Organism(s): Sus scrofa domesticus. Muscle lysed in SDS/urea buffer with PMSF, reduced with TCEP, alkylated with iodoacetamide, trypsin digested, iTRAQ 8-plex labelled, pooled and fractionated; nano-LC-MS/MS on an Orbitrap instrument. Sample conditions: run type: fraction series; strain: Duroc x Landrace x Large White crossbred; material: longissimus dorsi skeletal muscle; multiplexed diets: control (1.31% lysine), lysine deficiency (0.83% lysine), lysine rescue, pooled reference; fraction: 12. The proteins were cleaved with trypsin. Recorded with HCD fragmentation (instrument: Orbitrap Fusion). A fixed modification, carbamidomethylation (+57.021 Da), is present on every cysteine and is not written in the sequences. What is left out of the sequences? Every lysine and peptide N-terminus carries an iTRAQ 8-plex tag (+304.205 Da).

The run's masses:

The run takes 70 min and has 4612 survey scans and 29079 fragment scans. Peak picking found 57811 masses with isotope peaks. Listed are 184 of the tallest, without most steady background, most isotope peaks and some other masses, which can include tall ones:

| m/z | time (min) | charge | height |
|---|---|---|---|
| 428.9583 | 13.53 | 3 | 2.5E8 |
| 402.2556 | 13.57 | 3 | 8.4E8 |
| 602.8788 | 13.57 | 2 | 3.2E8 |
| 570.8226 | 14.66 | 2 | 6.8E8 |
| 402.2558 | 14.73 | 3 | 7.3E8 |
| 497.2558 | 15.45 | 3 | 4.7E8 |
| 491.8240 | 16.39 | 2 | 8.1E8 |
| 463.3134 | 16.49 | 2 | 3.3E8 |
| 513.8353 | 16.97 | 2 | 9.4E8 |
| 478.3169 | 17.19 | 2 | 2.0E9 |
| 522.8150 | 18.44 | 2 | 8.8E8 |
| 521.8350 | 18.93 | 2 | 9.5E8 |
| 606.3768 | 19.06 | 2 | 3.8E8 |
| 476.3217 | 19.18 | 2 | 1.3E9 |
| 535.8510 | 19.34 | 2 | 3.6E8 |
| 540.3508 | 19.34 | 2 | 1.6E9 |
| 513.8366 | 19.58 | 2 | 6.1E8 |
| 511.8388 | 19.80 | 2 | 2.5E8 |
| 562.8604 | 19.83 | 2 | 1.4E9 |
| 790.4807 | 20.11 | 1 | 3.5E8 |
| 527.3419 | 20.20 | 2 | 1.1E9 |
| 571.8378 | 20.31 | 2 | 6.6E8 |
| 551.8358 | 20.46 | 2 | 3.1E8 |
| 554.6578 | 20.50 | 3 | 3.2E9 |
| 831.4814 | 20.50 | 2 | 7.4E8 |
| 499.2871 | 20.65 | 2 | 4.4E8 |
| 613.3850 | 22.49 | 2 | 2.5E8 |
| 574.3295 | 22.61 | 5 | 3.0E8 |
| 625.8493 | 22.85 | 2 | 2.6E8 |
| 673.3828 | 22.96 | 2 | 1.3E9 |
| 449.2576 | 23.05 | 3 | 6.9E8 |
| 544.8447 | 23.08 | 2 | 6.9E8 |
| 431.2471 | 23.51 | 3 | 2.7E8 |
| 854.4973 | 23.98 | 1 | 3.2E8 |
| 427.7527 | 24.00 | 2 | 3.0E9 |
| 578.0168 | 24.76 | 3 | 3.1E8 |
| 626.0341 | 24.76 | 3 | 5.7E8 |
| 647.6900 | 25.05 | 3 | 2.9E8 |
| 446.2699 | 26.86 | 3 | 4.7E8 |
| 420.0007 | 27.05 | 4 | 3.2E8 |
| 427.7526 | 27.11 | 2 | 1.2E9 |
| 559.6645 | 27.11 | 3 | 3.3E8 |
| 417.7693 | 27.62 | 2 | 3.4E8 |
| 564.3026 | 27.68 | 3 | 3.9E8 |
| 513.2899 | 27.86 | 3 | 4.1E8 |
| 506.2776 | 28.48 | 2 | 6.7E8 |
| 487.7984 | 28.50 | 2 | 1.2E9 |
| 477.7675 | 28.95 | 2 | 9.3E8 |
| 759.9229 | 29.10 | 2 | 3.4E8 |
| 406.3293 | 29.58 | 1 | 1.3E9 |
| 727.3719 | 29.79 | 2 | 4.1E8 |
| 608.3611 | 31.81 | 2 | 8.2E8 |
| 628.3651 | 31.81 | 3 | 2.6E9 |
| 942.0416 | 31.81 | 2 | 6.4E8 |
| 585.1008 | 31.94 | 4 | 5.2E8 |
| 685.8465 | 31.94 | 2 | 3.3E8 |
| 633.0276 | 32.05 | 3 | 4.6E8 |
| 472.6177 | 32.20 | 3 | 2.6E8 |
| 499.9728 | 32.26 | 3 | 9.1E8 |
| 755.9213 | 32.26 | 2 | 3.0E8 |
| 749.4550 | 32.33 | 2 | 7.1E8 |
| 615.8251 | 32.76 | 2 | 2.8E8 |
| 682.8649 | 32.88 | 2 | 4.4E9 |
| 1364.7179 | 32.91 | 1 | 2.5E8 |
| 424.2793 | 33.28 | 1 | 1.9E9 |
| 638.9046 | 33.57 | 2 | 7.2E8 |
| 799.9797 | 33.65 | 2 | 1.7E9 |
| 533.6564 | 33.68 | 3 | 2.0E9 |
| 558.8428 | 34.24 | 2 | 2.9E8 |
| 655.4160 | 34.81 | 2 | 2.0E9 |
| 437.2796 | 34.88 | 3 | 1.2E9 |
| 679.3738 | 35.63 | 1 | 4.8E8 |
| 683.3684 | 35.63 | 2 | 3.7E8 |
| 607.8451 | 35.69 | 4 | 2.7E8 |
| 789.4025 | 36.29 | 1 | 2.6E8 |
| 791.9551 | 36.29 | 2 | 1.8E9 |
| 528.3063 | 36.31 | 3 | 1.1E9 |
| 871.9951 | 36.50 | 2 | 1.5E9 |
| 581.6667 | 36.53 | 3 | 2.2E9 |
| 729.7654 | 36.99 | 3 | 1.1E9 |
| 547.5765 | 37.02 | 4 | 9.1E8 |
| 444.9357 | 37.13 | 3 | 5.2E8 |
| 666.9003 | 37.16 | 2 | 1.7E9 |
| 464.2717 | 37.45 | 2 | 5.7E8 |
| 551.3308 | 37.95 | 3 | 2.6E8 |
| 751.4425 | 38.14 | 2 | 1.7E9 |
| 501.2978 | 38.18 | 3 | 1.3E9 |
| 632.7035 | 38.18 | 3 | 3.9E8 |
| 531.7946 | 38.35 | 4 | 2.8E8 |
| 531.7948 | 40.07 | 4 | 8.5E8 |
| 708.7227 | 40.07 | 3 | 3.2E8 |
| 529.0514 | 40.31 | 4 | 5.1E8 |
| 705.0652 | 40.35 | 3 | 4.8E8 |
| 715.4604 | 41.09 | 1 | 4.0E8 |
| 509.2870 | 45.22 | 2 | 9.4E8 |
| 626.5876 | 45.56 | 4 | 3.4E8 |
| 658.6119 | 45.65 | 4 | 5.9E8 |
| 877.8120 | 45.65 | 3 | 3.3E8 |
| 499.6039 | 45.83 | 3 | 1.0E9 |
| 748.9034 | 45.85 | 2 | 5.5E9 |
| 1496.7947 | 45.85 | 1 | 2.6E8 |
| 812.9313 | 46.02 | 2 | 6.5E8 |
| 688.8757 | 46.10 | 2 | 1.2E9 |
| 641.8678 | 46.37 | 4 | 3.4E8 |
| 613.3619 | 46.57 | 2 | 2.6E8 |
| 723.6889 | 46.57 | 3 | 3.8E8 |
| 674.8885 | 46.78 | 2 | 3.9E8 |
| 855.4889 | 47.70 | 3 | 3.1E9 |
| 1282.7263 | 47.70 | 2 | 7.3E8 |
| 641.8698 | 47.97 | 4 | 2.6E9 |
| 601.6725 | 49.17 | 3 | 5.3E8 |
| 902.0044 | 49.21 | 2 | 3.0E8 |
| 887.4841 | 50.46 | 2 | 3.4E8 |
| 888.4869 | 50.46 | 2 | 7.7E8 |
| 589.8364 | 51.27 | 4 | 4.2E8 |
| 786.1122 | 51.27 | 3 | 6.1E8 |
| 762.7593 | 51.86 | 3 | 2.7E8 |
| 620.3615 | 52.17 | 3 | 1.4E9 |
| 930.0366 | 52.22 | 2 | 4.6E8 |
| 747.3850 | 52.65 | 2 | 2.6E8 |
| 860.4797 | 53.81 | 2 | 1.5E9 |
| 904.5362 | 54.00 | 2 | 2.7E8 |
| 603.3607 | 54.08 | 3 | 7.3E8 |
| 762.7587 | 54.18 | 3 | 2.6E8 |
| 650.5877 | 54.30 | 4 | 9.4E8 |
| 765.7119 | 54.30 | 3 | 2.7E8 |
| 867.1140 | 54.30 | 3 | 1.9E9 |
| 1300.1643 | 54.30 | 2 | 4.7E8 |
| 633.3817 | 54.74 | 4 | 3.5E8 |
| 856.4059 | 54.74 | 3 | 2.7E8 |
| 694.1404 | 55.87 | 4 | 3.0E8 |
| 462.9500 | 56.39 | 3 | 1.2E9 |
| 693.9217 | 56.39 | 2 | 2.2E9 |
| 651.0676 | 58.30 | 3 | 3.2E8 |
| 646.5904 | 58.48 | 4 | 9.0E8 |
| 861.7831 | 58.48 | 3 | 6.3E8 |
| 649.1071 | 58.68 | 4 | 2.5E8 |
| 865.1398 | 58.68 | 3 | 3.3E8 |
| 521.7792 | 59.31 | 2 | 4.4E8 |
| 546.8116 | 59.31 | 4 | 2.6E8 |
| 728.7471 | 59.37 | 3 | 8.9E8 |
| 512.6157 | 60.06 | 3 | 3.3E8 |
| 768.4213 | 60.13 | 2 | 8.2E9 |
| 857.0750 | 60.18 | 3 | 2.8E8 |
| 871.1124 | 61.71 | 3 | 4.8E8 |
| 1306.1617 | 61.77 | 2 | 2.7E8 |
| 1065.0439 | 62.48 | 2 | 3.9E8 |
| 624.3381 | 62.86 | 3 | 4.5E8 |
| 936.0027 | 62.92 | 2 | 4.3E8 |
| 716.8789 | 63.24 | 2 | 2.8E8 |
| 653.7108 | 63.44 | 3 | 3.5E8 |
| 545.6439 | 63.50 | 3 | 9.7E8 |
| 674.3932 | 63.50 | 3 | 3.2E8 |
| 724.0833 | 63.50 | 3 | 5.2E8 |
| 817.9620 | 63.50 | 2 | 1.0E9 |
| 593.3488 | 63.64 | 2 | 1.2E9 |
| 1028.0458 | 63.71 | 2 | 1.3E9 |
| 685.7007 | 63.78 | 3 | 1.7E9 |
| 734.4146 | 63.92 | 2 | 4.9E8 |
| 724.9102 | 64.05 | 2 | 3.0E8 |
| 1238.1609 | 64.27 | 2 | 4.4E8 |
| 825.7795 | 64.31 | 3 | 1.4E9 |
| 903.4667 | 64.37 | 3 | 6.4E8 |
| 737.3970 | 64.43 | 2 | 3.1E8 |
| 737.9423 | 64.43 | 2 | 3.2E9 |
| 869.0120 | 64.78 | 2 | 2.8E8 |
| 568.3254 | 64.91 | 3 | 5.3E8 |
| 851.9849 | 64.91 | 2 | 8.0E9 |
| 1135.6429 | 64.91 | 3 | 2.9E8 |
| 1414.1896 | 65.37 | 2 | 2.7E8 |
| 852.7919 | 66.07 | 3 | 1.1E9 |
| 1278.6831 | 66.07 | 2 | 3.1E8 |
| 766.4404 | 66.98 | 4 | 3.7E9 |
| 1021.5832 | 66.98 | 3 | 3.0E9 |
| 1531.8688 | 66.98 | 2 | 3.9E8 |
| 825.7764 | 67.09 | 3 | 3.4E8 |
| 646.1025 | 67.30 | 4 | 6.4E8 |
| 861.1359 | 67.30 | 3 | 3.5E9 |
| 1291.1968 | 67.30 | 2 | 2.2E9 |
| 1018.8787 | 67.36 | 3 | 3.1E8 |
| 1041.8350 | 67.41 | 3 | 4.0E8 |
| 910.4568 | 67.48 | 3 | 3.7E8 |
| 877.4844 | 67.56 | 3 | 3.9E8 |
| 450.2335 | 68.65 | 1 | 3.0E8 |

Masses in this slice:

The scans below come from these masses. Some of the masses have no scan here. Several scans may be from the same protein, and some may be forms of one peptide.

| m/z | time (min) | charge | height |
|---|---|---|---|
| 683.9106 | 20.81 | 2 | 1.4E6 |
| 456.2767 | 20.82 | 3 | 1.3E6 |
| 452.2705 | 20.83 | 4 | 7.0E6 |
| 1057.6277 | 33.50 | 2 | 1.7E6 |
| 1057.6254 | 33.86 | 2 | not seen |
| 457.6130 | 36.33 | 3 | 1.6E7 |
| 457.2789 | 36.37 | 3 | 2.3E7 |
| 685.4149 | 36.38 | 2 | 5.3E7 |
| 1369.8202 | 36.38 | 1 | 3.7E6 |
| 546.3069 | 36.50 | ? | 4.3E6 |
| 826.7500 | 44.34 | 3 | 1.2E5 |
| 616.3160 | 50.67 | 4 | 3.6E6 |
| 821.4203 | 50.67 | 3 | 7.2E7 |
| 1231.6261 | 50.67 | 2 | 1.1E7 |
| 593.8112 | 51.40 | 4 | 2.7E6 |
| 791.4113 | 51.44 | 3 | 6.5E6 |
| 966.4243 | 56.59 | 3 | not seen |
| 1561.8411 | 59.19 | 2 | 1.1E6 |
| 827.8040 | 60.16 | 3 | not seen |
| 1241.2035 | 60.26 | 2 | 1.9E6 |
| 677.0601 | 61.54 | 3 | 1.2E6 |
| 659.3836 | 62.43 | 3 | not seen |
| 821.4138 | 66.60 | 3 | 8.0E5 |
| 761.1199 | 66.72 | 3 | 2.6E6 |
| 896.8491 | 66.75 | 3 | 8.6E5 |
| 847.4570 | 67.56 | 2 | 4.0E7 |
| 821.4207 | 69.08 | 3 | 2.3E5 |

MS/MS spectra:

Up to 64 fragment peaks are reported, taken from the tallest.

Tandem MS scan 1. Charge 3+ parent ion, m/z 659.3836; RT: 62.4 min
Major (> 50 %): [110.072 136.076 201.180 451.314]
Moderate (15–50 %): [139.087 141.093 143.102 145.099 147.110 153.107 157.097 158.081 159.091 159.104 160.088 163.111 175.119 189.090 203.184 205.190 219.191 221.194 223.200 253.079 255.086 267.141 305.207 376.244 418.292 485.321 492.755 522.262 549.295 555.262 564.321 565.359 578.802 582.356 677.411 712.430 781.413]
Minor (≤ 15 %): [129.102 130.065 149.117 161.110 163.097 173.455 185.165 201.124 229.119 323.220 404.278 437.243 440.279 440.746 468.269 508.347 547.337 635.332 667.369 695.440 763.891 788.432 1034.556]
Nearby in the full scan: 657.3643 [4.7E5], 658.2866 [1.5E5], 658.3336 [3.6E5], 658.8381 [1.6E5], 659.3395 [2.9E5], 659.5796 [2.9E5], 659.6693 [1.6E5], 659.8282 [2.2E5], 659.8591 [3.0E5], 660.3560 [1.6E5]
Fragment ions: y1 +K 451.314, y2 +N 565.359, y3 +F 712.430, b3 +FTN 667.369, b4 +N 781.413, b7-18 1034.556
Candidates: {"FTNNVATLVFNK": "moderate"}
From: Titin (A0A480SN35), if the peptide is right

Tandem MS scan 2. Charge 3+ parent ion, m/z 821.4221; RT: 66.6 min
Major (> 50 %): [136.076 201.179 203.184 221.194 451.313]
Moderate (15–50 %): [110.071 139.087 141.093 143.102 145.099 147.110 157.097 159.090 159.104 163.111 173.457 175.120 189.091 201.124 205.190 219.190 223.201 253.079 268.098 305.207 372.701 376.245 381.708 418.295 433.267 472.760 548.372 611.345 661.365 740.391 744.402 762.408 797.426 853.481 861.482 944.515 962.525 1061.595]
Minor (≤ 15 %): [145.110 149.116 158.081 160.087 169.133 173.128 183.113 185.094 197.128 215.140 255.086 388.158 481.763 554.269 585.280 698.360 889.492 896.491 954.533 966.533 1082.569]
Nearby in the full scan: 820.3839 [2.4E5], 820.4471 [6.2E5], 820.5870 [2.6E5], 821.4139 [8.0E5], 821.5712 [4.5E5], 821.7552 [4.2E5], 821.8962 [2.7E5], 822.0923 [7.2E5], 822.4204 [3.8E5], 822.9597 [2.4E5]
Fragment ions: y1 +K 451.313, y2 +C 611.345, y3 +E 740.391, y4 +L 853.481, y5 +T 954.533, b1 +A 376.245, b2 +G 433.267, b4 +PM 661.365, b5 +T 762.408, b6 +V 861.482, b7 +T 962.525, b8 +V 1061.595, b5-18 744.402, b7-18 944.515
Candidates: {"AGPMTVTVGETCTLECK": "very high"}
From: Titin (A0A480SN35)

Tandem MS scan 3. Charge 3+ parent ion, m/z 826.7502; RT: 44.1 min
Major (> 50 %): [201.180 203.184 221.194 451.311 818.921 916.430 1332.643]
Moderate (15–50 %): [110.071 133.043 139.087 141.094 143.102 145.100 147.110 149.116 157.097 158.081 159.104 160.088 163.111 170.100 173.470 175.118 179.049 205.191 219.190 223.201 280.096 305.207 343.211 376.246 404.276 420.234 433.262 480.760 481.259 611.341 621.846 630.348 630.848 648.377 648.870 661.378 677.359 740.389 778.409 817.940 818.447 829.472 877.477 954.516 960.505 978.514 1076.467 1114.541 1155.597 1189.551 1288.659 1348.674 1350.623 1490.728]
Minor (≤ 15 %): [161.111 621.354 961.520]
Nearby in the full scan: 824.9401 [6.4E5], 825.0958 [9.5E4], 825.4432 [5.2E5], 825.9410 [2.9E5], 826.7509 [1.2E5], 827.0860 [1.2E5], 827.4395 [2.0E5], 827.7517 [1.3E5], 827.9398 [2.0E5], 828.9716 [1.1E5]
Against scan 2, this peptide measures about 15.98 Da heavier. Recurring here: scan 2's b1, b2, y1, y2, y3 and y5. Shifted by that mass: that scan's b4 to 677.359, b5 to 778.409, b6 to 877.477, b7 to 978.514.
Fragment ions: y1 +K 451.311, y2 +C 611.341, y3 +E 740.389, y5 +TL 954.516, y6 +C 1114.541, b1 +A 376.246, b2 +G 433.262, b4 +PM(ox) 677.359, b5 +T 778.409, b6 +V 877.477, b7 +T 978.514, b7-18 960.505, immonium C(cam) 133.043, intact tag 305.207
Candidates: {"AGPM(ox)TVTVGETCTLECK": "very high"}
From: Titin (A0A480SN35)

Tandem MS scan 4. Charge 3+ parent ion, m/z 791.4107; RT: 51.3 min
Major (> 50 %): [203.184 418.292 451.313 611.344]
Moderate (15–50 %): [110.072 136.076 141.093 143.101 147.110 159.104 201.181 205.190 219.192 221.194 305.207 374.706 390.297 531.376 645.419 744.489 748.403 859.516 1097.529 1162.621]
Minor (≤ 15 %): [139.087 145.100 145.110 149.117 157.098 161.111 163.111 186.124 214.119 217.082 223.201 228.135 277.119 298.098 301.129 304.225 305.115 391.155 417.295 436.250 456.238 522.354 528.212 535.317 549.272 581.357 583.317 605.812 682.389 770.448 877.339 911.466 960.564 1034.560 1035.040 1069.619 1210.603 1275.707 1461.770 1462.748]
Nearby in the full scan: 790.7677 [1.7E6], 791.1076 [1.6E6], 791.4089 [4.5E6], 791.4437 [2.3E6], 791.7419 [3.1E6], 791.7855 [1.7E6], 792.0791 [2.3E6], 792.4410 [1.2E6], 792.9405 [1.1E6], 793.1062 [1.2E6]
Fragment ions: y1 +K 451.313, y2 +C 611.344, y3 +H 748.403, y3^2 374.706, y4 +Y 911.466, y4^2 456.238, y6 +GE 1097.529, y6^2 549.272, y7 +I 1210.603, y7^2 605.812, b1 +I 418.292, b2 +L 531.376, b3 +N 645.419, b4 +V 744.489, b5 +D 859.516, b6 +T 960.564, b8 +SD 1162.621, b9 +I 1275.707, b11 +GE 1461.770, a1 390.297, int(NV-28) 186.124, int(NV) 214.119, int(DT) 217.082, int(LN) 228.135, int(HC) 298.098, int(YH) 301.129, immonium H 110.072, immonium Y 136.076
Candidates: {"ILNVDTSDIGEYHCK": "very high"}
From: Titin (A0A480SN35)

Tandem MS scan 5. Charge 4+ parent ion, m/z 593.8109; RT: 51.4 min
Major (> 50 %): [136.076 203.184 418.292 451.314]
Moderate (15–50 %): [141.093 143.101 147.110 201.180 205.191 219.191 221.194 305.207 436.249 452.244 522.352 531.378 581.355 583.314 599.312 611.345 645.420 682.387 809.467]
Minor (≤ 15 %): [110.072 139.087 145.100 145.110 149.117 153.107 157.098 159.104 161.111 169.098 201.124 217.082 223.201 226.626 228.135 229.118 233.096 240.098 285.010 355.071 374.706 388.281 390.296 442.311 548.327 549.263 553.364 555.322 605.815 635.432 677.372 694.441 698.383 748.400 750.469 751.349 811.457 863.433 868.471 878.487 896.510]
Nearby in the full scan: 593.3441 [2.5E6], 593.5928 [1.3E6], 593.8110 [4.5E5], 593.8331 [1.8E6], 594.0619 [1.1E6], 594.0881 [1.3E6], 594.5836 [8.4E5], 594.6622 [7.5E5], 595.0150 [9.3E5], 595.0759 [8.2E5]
Same neutral mass as scan 4, in a different charge state and at about the same time. Shared peaks include scan 4's b2, b3, y1, y2, y3, y3^2, y6^2 and y7^2.
Fragment ions: y1 +K 451.314, y2 +C 611.345, y3 +H 748.400, y3^2 374.706, y6^2 +GEY 549.263, y7^2 +I 605.815, b1 +I 418.292, b2 +L 531.378, b3 +N 645.420, a1 390.296, immonium H 110.072, immonium Y 136.076
Candidates: {"ILNVDTSDIGEYHCK": "very high"}
From: Titin (A0A480SN35)

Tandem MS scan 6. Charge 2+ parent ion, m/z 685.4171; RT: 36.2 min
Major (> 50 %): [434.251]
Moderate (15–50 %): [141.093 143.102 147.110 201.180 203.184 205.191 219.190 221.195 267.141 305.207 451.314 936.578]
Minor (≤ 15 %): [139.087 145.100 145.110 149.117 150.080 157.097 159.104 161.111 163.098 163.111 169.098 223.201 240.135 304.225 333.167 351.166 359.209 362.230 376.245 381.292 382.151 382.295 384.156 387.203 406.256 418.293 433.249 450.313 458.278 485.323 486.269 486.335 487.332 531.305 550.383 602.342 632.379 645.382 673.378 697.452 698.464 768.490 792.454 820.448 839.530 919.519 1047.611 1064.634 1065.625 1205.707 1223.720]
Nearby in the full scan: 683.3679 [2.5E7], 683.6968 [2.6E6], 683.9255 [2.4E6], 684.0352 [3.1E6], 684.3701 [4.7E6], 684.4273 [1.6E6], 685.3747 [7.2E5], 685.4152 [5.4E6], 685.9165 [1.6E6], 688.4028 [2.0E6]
Fragment ions: y1 +K 451.314, y2 +V 550.383, y3 +F 697.452, y4 +A 768.490, y5 +A 839.530, y6 +P 936.578, b1 +E 434.251, b2 +P 531.305, b3 +A 602.342, b4 +A 673.378, b5 +F 820.448, b6 +V 919.519, a1 406.256, a4 645.382, a5 792.454, int(PAA) 240.135, int(PAAF) 387.203, int(PAAFV) 486.269
Candidates: {"EPAAFVK": "very high"}
From: Titin (A0A480SN35)

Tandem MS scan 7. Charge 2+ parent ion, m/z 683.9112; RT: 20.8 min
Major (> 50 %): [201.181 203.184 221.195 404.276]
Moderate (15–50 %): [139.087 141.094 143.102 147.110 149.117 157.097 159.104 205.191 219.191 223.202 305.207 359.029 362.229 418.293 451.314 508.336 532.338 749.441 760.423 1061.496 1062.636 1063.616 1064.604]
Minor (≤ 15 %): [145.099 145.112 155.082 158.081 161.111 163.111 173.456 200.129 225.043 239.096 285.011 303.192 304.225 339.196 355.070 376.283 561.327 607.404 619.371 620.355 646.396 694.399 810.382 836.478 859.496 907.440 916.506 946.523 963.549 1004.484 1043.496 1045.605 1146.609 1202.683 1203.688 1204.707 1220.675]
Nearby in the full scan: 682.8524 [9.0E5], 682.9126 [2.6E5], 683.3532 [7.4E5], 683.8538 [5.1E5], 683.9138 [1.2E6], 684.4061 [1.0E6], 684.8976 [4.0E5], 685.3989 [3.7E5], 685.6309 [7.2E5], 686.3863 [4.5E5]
Fragment ions: y1 +K 451.314, y2 +G 508.336, y3 +V 607.404, y6 +QNN 963.549, b1 +V 404.276, b2 +Q 532.338, b4 +NN 760.423, b5 +V 859.496, b6 +G 916.506, y6-17 946.523, a1 376.283
Candidates: {"VQNNVGK": "very high"}
From: Titin (A0A480SN35)

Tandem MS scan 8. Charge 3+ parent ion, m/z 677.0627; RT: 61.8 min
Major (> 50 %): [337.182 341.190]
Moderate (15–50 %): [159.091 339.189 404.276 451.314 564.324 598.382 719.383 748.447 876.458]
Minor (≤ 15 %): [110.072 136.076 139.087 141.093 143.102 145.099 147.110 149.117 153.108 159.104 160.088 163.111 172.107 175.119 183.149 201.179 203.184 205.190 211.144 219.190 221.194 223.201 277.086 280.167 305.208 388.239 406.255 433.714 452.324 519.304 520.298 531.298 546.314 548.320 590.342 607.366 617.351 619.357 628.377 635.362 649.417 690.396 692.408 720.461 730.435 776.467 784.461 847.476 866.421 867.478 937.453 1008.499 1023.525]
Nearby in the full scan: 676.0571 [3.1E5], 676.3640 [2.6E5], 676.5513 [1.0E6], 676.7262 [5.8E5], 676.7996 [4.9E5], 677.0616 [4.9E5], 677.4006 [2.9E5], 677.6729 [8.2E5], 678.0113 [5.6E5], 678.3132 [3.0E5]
Fragment ions: y1 +K 451.314, y2 +F 598.382, y3 +W 784.461, b1 +V 404.276, b4 +SGS 635.362, b5 +L 748.447, b4-18 617.351, b5-18 730.435, a4 607.366, immonium W 159.091, intact tag 305.208
Candidates: {"VSGSLPISAQWFK via the M+1 peak": "very high"}
From: Titin (A0A480SN35)

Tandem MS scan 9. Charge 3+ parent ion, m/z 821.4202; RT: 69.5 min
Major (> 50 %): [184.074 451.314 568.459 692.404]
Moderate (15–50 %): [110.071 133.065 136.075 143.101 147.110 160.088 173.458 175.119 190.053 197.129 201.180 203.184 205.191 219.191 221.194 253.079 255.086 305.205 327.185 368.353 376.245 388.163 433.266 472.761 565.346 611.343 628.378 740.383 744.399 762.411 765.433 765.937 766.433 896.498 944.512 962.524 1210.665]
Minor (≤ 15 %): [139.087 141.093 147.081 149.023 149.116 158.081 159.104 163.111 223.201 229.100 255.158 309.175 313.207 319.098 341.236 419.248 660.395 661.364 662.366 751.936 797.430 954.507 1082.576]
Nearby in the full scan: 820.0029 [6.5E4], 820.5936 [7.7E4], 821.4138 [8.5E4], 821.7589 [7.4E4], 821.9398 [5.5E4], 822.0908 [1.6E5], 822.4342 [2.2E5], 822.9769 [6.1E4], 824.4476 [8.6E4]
Same precursor as scan 2, but 3 min later. The peaks in common include scan 2's b1, b2, b4, b5, b7, y1, y2 and y3.
Fragment ions: y1 +K 451.314, y2 +C 611.343, y3 +E 740.383, y5 +TL 954.507, b1 +A 376.245, b2 +G 433.266, b4 +PM 661.364, b5 +T 762.411, b7 +VT 962.524, b5-18 744.399, b7-18 944.512
Candidates: {"AGPMTVTVGETCTLECK": "very high"}
From: Titin (A0A480SN35)

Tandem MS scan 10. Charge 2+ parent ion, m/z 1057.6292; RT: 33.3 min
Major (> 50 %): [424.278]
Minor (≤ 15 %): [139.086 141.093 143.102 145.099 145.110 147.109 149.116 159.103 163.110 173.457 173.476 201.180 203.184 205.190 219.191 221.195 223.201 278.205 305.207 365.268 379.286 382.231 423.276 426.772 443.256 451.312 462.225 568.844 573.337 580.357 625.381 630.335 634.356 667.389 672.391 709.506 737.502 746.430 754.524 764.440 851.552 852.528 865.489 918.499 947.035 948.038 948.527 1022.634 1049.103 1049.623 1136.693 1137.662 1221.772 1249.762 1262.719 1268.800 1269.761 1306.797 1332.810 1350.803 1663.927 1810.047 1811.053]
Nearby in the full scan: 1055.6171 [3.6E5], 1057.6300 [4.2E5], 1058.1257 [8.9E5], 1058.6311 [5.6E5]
Fragment ions: y1 +K 451.312, y2 +E 580.357, y3 +S 667.389, y4 +P 764.440, y5 +T 865.489, y9 1262.719, b1 +K 737.502, b2 +D 852.528, b4 +GL 1022.634, b5 +N 1136.693, b5^2 568.844, b6 +I 1249.762, b6^2 625.381, b7 +T 1350.803, b10 +PSE 1663.927, y4-18 746.430, b7-18 1332.810, a1 709.506, a6 1221.772, precursor-17^2 1049.103
Candidates: {"KDGLNITPSEK": "very high"}
From: Titin (A0A480SN35)

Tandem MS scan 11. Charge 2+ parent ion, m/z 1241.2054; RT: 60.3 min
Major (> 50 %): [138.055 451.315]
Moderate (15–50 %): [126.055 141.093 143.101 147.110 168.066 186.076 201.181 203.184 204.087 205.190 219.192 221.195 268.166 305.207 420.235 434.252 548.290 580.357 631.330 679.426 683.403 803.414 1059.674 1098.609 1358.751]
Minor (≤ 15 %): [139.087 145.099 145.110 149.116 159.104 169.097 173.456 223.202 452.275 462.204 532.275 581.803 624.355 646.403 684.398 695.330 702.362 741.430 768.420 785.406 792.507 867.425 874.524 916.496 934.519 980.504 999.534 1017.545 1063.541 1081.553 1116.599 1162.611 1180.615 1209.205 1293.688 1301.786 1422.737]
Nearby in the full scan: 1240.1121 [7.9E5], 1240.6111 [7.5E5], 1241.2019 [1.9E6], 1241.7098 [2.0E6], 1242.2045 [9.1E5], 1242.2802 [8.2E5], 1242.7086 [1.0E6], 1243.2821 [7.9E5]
Fragment ions: y1 +K 451.315, y2 +E 580.357, y3 +V 679.426, y4 +I 792.507, y7 +PAV 1059.674, y9 +LE 1301.786, b1 +E 434.252, b2 +N 548.290, b3 +M(ox) 695.330, b5 +AT 867.425, b6 +L 980.504, b7 +T 1081.553, b8 +V 1180.615, b9 +L 1293.688, b10 +E 1422.737, b3-64 631.330, b5-64 803.414, b6-64 916.496, b7-64 1017.545, b7-18 1063.541, b8-18 1162.611, precursor-64^2 1209.205, int(PAV) 268.166
Candidates: {"ENM(ox)ATLTVLEPAVIVEK": "very high"}
From: Titin (A0A480SN35)

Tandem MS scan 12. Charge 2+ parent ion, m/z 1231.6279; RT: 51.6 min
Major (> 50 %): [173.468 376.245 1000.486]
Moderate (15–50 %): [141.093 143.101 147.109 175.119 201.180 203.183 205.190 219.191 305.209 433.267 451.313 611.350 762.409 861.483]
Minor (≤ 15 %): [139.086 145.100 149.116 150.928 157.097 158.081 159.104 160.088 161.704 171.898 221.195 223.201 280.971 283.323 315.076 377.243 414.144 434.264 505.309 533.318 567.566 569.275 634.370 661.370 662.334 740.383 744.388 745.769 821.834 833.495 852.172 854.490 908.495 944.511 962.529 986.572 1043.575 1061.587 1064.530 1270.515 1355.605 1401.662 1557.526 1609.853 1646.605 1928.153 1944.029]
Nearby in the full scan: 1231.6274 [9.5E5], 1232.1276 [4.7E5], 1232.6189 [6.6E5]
Same neutral mass as scan 9, at another charge, but 18 min earlier. Shared peaks include scan 9's b1, b2, b4, b5, b7, y1, y2 and y3.
Fragment ions: y1 +K 451.313, y2 +C 611.350, y3 +E 740.383, y9 1401.662, b1 +A 376.245, b2 +G 433.267, b4 +PM 661.370, b5 +T 762.409, b6 +V 861.483, b7 +T 962.529, b8 +V 1061.587, b5-18 744.388, b7-18 944.511, b8-18 1043.575, intact tag 305.209
Candidates: {"AGPMTVTVGETCTLECK": "very high"}
From: Titin (A0A480SN35)

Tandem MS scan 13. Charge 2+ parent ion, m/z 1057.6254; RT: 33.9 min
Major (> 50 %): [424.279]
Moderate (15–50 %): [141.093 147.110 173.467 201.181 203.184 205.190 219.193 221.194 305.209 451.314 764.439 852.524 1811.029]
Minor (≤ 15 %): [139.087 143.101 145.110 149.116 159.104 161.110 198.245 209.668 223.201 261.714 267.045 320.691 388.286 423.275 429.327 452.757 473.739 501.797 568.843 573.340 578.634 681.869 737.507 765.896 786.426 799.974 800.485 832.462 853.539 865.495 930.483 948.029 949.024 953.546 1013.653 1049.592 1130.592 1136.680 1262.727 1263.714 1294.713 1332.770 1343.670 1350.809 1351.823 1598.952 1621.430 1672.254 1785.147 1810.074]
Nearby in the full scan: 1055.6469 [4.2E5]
The same precursor as scan 10. Shared peaks include that scan's b1, b5, b5^2, b7, y1 and y4.
Fragment ions: y1 +K 451.314, y4 +PSE 764.439, b1 +K 737.507, b5 1136.680, b5^2 568.843, b7 +IT 1350.809, intact tag 305.209, b7 isotope 1351.823
Candidates: {"KDGLNITPSEK": "very high"}
From: Titin (A0A480SN35)

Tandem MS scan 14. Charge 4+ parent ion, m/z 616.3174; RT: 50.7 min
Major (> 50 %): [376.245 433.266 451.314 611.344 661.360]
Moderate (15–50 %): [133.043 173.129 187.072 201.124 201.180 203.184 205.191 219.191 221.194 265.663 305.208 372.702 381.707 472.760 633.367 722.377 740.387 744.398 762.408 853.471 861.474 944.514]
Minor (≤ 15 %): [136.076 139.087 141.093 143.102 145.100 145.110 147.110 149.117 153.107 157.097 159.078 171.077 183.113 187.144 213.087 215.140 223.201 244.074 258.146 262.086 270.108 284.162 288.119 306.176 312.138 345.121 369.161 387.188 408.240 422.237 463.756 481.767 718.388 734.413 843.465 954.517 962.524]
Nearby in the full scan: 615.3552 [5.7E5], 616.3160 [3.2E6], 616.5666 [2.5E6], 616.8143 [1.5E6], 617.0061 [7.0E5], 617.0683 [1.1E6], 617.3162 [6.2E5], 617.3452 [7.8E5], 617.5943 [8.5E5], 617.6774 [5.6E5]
The same neutral mass as scan 12, at another charge. Shared peaks include scan 12's b2, b4, b5, b6, b7, y1, y2 and y3.
Fragment ions: y1 +K 451.314, y2 +C 611.344, y2^2 306.176, y3 +E 740.387, y4 +L 853.471, y5 +T 954.517, b1 +A 376.245, b2 +G 433.266, b4 +PM 661.360, b5 +T 762.408, b6 +V 861.474, b7 +T 962.524, y3-18 722.377, b5-18 744.398, b6-18 843.465, b7-18 944.514, a4 633.367, a5 734.413, int(VG) 157.097, int(TV-28) 173.129, int(TV-18) 183.113, int(GE) 187.072, int(TV) 201.124, int(TC-18) 244.074, int(TVG) 258.146, int(TC) 262.086, int(GET-18) 270.108, int(GET) 288.119, int(TVGE) 387.188, immonium C(cam) 133.043
Candidates: {"AGPMTVTVGETCTLECK": "very high"}
From: Titin (A0A480SN35)

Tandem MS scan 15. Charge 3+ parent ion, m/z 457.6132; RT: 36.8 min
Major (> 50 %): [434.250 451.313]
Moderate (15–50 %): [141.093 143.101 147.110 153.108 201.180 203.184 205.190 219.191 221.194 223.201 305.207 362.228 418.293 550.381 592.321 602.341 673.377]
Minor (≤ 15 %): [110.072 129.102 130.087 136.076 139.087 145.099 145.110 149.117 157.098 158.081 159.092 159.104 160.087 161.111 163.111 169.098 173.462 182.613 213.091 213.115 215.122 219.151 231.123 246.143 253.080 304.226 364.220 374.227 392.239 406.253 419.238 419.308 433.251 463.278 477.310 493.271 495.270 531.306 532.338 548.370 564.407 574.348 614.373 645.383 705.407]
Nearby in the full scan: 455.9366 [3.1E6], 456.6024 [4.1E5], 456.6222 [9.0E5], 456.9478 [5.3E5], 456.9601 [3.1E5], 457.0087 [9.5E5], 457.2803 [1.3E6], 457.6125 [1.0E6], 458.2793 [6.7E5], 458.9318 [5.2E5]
Fragment ions: y1 +K 451.313, y2 +V 550.381, b1 +E 434.250, b2 +P 531.306, b3 +A 602.341, b4 +A 673.377, a1 406.253, a3 574.348, a4 645.383, intact tag 305.207
Candidates: {"EPAAFVK via the M+1 peak": "very high"}
From: Titin (A0A480SN35)

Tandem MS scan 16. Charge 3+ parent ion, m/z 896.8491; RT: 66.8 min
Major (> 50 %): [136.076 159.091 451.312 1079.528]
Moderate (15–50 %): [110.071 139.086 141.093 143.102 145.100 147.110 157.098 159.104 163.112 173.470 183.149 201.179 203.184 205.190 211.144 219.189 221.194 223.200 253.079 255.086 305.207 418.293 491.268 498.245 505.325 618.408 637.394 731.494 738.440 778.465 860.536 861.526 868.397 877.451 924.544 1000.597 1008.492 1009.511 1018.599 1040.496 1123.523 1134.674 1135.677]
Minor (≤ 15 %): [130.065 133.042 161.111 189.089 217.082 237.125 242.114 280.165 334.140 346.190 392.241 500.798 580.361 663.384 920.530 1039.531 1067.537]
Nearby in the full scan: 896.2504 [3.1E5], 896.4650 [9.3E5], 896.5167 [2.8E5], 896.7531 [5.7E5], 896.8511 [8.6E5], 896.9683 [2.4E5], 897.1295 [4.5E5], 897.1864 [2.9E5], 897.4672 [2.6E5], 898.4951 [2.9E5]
Fragment ions: y1 +K 451.312, y2 +W 637.394, y3 +T 738.440, y5 +SV 924.544, y7 +PI 1134.674, b1 +S 392.241, b2 +I 505.325, b3 +I 618.408, b4 +L 731.494, b5 +E 860.536, b7 +GT 1018.599, b7-18 1000.597, immonium Y 136.076, immonium W 159.091, y7 isotope 1135.677
Candidates: {"SIILEGTYTGTLPISVTWK via the M+1 peak": "very high"}
From: Titin (A0A480SN35)

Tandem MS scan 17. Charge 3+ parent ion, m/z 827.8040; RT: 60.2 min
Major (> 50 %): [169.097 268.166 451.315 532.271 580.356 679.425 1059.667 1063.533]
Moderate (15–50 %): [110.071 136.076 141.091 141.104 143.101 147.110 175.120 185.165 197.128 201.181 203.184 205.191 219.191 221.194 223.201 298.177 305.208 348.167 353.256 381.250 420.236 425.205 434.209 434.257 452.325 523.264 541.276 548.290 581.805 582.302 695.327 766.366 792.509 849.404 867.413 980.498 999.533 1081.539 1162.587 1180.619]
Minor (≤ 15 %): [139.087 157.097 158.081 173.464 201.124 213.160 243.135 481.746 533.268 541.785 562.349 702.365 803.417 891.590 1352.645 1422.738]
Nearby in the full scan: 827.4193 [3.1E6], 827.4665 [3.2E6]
The same neutral mass as scan 11, at another charge and at about the same time. Recurring here: scan 11's b7, b8, b10, y1, y2, y3, y4 and y7.
Fragment ions: y1 +K 451.315, y2 +E 580.356, y3 +V 679.425, y4 +I 792.509, y7 +PAV 1059.667, b1 +E 434.257, b2 +N 548.290, b3 +M(ox) 695.327, b4 +A 766.366, b5 +T 867.413, b6 +L 980.498, b7 +T 1081.539, b8 +V 1180.619, b10 +LE 1422.738, y2-18 562.349, b4-64 702.365, b5-64 803.417, b5-18 849.404, b7-18 1063.533, b8-18 1162.587, int(PA) 169.097, int(VL-28) 185.165, int(TV) 201.124, int(VL) 213.160, int(LE) 243.135, int(PAV) 268.166, int(PAVI) 381.250, intact tag 305.208
Candidates: {"ENM(ox)ATLTVLEPAVIVEK": "very high"}
From: Titin (A0A480SN35)

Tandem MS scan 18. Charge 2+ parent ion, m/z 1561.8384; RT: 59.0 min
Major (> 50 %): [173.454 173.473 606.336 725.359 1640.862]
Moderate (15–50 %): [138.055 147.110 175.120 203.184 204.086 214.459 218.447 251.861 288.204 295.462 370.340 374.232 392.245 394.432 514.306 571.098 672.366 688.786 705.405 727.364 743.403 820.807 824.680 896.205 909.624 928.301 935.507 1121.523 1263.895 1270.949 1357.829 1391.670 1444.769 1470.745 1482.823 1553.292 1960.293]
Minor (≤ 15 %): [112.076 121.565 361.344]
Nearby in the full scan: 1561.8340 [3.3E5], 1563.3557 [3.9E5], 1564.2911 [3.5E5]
Fragment ions: y1 +R 175.120, y2 +L 288.204, y4 +PE 514.306, y6 +GT 672.366, y7 +A 743.403, y13 1444.769, y15 +PV 1640.862, b1 +S 392.245, b3 +VD 606.336, b4 +V 705.405, b6 +TE 935.507, b8 +KD 1482.823
Candidates: {"SVDVTEKDPVTLECVVAGTPELR": "very high"}
From: Titin (A0A480SN35)

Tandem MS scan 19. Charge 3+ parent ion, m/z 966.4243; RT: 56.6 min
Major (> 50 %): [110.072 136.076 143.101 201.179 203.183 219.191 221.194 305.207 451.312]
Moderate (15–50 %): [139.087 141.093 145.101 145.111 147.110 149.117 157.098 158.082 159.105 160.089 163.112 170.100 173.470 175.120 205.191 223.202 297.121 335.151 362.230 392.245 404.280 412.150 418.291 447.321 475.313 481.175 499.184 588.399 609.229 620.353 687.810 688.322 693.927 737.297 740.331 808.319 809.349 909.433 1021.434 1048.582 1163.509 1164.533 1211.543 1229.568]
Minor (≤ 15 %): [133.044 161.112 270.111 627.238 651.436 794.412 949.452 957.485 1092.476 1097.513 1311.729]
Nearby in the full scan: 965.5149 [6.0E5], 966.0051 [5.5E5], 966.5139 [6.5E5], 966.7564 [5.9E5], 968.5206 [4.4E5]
Fragment ions: y1 +R 175.120, y2 +C 335.151, y4^2 +EE 297.121, y6 +GS 737.297, y7 +A 808.319, y9 +NV 1021.434, y10 +A 1092.476, y11 +A 1163.509, b1 +S 392.245, b3 +LD 620.353, b5 +SS 794.412, b6 +D 909.433, b8 +MG 1097.513, b9 +N 1211.543, immonium C(cam) 133.044, immonium Y 136.076
Candidates: {"SLDSSDMGNYTCVAANVAGSEECR": "very high"}
From: Titin (A0A480SN35)

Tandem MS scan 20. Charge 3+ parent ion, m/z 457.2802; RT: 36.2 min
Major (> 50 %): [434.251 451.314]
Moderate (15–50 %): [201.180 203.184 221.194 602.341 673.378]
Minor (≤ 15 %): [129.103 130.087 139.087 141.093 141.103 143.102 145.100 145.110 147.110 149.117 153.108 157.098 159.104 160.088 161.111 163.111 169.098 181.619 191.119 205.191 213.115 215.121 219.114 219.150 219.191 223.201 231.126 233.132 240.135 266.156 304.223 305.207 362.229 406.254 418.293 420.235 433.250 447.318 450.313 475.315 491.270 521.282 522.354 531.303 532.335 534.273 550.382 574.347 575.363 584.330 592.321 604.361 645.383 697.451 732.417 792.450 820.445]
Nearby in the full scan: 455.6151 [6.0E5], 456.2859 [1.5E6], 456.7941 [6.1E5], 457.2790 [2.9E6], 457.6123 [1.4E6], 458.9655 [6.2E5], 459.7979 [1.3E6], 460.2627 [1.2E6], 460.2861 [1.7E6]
Same neutral mass as scan 6, in a different charge state and at about the same time. Shared peaks include that scan's b1, b2, b3, b4, b5, y1, y2 and y3.
Fragment ions: y1 +K 451.314, y2 +V 550.382, y3 +F 697.451, b1 +E 434.251, b2 +P 531.303, b3 +A 602.341, b4 +A 673.378, b5 +F 820.445, b3-18 584.330, a1 406.254, a3 574.347, a4 645.383, a5 792.450, int(PA) 169.098, int(PAA) 240.135
Candidates: {"EPAAFVK": "very high"}
From: Titin (A0A480SN35)

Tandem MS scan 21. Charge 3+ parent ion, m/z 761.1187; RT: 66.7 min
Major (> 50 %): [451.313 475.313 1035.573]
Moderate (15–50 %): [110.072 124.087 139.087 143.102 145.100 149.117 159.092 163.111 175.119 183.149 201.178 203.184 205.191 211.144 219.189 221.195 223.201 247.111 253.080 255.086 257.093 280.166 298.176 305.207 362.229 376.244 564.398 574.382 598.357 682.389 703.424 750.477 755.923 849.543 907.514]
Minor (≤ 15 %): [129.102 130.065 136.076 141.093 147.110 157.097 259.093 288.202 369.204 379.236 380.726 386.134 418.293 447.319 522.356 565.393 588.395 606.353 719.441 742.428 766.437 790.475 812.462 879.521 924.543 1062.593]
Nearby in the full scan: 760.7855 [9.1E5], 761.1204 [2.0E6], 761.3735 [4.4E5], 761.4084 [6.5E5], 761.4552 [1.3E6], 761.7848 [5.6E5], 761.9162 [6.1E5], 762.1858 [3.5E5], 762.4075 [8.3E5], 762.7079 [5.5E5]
Fragment ions: y1 +K 451.313, y2 +L 564.398, y3 +W 750.477, y4 +V 849.543, b1 +A 376.244, b2 +V 475.313, b3 +V 574.382, b4 +E 703.424, b6 +GF 907.514, b7 +Q 1035.573, b5-18 742.428, a2 447.319, a6 879.521, int(PIS-18) 280.166, int(PIS) 298.176, int(PISVVW) 682.389, immonium W 159.092
Candidates: {"AVVEGFQPISVVWLK via the M+1 peak": "very high"}
From: Titin (A0A480SN35)

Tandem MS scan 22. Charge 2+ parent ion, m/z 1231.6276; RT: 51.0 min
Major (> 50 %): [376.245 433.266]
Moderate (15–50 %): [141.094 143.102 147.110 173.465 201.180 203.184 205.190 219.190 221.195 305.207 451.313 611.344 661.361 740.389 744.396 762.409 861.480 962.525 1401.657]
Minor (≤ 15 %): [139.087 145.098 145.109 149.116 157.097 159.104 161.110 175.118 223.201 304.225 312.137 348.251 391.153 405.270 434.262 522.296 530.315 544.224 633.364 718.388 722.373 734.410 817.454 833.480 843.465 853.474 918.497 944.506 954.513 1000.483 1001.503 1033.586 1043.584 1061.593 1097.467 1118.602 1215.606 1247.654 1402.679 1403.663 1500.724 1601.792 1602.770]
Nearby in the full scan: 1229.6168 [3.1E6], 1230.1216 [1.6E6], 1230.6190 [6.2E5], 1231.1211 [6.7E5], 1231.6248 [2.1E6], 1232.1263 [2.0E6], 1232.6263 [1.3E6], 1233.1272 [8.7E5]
The same neutral mass as scan 14, at another charge and at about the same time. The peaks in common include scan 14's b5, b6, b7, y1, y2, y3, y4 and y5.
Fragment ions: y1 +K 451.313, y2 +C 611.344, y3 +E 740.389, y4 +L 853.474, y5 +T 954.513, y7 +TC 1215.606, y9 +GE 1401.657, y10 +V 1500.724, y11 +T 1601.792, b1 +A 376.245, b2 +G 433.266, b3 +P 530.315, b4 +M 661.361, b5 +T 762.409, b6 +V 861.480, b7 +T 962.525, b8 +V 1061.593, b9 +G 1118.602, b10 +E 1247.654, y3-18 722.373, b5-18 744.396, b6-18 843.465, b7-18 944.506, b8-18 1043.584, a1 348.251, a2 405.270, a4 633.364, a5 734.410, a6 833.480, int(VG) 157.097
Candidates: {"AGPMTVTVGETCTLECK": "very high"}
From: Titin (A0A480SN35)

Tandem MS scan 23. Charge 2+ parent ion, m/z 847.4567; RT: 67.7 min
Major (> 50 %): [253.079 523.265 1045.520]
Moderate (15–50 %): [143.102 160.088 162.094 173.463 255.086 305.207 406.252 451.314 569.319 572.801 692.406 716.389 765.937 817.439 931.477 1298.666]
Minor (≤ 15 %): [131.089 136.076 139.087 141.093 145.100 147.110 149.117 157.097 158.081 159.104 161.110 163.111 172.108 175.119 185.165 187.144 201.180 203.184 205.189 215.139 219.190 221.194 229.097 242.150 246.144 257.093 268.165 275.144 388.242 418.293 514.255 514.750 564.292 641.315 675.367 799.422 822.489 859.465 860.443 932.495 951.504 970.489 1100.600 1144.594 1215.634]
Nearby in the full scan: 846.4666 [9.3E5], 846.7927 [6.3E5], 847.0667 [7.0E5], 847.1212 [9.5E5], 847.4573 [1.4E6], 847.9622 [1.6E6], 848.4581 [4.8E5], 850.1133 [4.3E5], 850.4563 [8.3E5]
Fragment ions: b2 +TY 569.319, b3 +F 716.389, b4 +T 817.439, b5 +N 931.477, b6 +N 1045.520, b7 +V 1144.594, b8 +A 1215.634, y8-18 859.465, y8-17 860.443, b4-18 799.422, b9-18 1298.666, immonium Y 136.076
Candidates: {"TYFTNNVATLVF": "very high"}
From: Titin (A0A480SN35)

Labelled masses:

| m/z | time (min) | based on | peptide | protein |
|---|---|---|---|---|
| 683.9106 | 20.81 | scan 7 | VQNNVGK | Titin (A0A480SN35) |
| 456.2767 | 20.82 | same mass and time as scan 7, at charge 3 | VQNNVGK | Titin (A0A480SN35) |
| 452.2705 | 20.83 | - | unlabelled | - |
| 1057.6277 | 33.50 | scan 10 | KDGLNITPSEK | Titin (A0A480SN35) |
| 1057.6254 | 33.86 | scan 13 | KDGLNITPSEK | Titin (A0A480SN35) |
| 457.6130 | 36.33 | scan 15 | EPAAFVK via the M+1 peak | Titin (A0A480SN35) |
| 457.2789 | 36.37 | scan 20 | EPAAFVK | Titin (A0A480SN35) |
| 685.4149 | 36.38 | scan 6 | EPAAFVK | Titin (A0A480SN35) |
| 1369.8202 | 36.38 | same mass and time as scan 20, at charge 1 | EPAAFVK | Titin (A0A480SN35) |
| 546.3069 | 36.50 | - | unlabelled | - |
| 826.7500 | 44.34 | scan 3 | AGPM(ox)TVTVGETCTLECK | Titin (A0A480SN35) |
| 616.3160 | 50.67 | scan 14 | AGPMTVTVGETCTLECK | Titin (A0A480SN35) |
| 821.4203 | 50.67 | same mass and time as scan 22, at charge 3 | AGPMTVTVGETCTLECK | Titin (A0A480SN35) |
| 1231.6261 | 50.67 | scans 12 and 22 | AGPMTVTVGETCTLECK | Titin (A0A480SN35) |
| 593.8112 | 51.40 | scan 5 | ILNVDTSDIGEYHCK | Titin (A0A480SN35) |
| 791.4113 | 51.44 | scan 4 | ILNVDTSDIGEYHCK | Titin (A0A480SN35) |
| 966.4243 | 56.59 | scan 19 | SLDSSDMGNYTCVAANVAGSEECR | Titin (A0A480SN35) |
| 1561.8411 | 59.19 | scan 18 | SVDVTEKDPVTLECVVAGTPELR | Titin (A0A480SN35) |
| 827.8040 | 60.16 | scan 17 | ENM(ox)ATLTVLEPAVIVEK | Titin (A0A480SN35) |
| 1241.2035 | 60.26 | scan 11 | ENM(ox)ATLTVLEPAVIVEK | Titin (A0A480SN35) |
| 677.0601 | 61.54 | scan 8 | VSGSLPISAQWFK via the M+1 peak | Titin (A0A480SN35) |
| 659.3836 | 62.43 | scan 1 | FTNNVATLVFNK (uncertain) | Titin (A0A480SN35), if the peptide is right |
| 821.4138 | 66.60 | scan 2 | AGPMTVTVGETCTLECK | Titin (A0A480SN35) |
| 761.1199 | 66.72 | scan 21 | AVVEGFQPISVVWLK via the M+1 peak | Titin (A0A480SN35) |
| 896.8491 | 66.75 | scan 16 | SIILEGTYTGTLPISVTWK via the M+1 peak | Titin (A0A480SN35) |
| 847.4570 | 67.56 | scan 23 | TYFTNNVATLVF | Titin (A0A480SN35) |
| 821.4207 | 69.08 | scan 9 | AGPMTVTVGETCTLECK | Titin (A0A480SN35) |

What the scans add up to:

- Scans 2, 3, 4, 5, 6, 7, 8, 9, 10, 11, 12, 13, 14, 15, 16, 17, 18, 19, 20, 21, 22 and 23: 12 peptides of Titin (A0A480SN35). These scans cover residues 616-638, 727-739, 1043-1057, 1160-1193, 1245-1251, 1328-1351, 1451-1457, 1469-1498, 1594-1605 and 2039-2053 of its 28113 residues. Scan 1 may belong here too.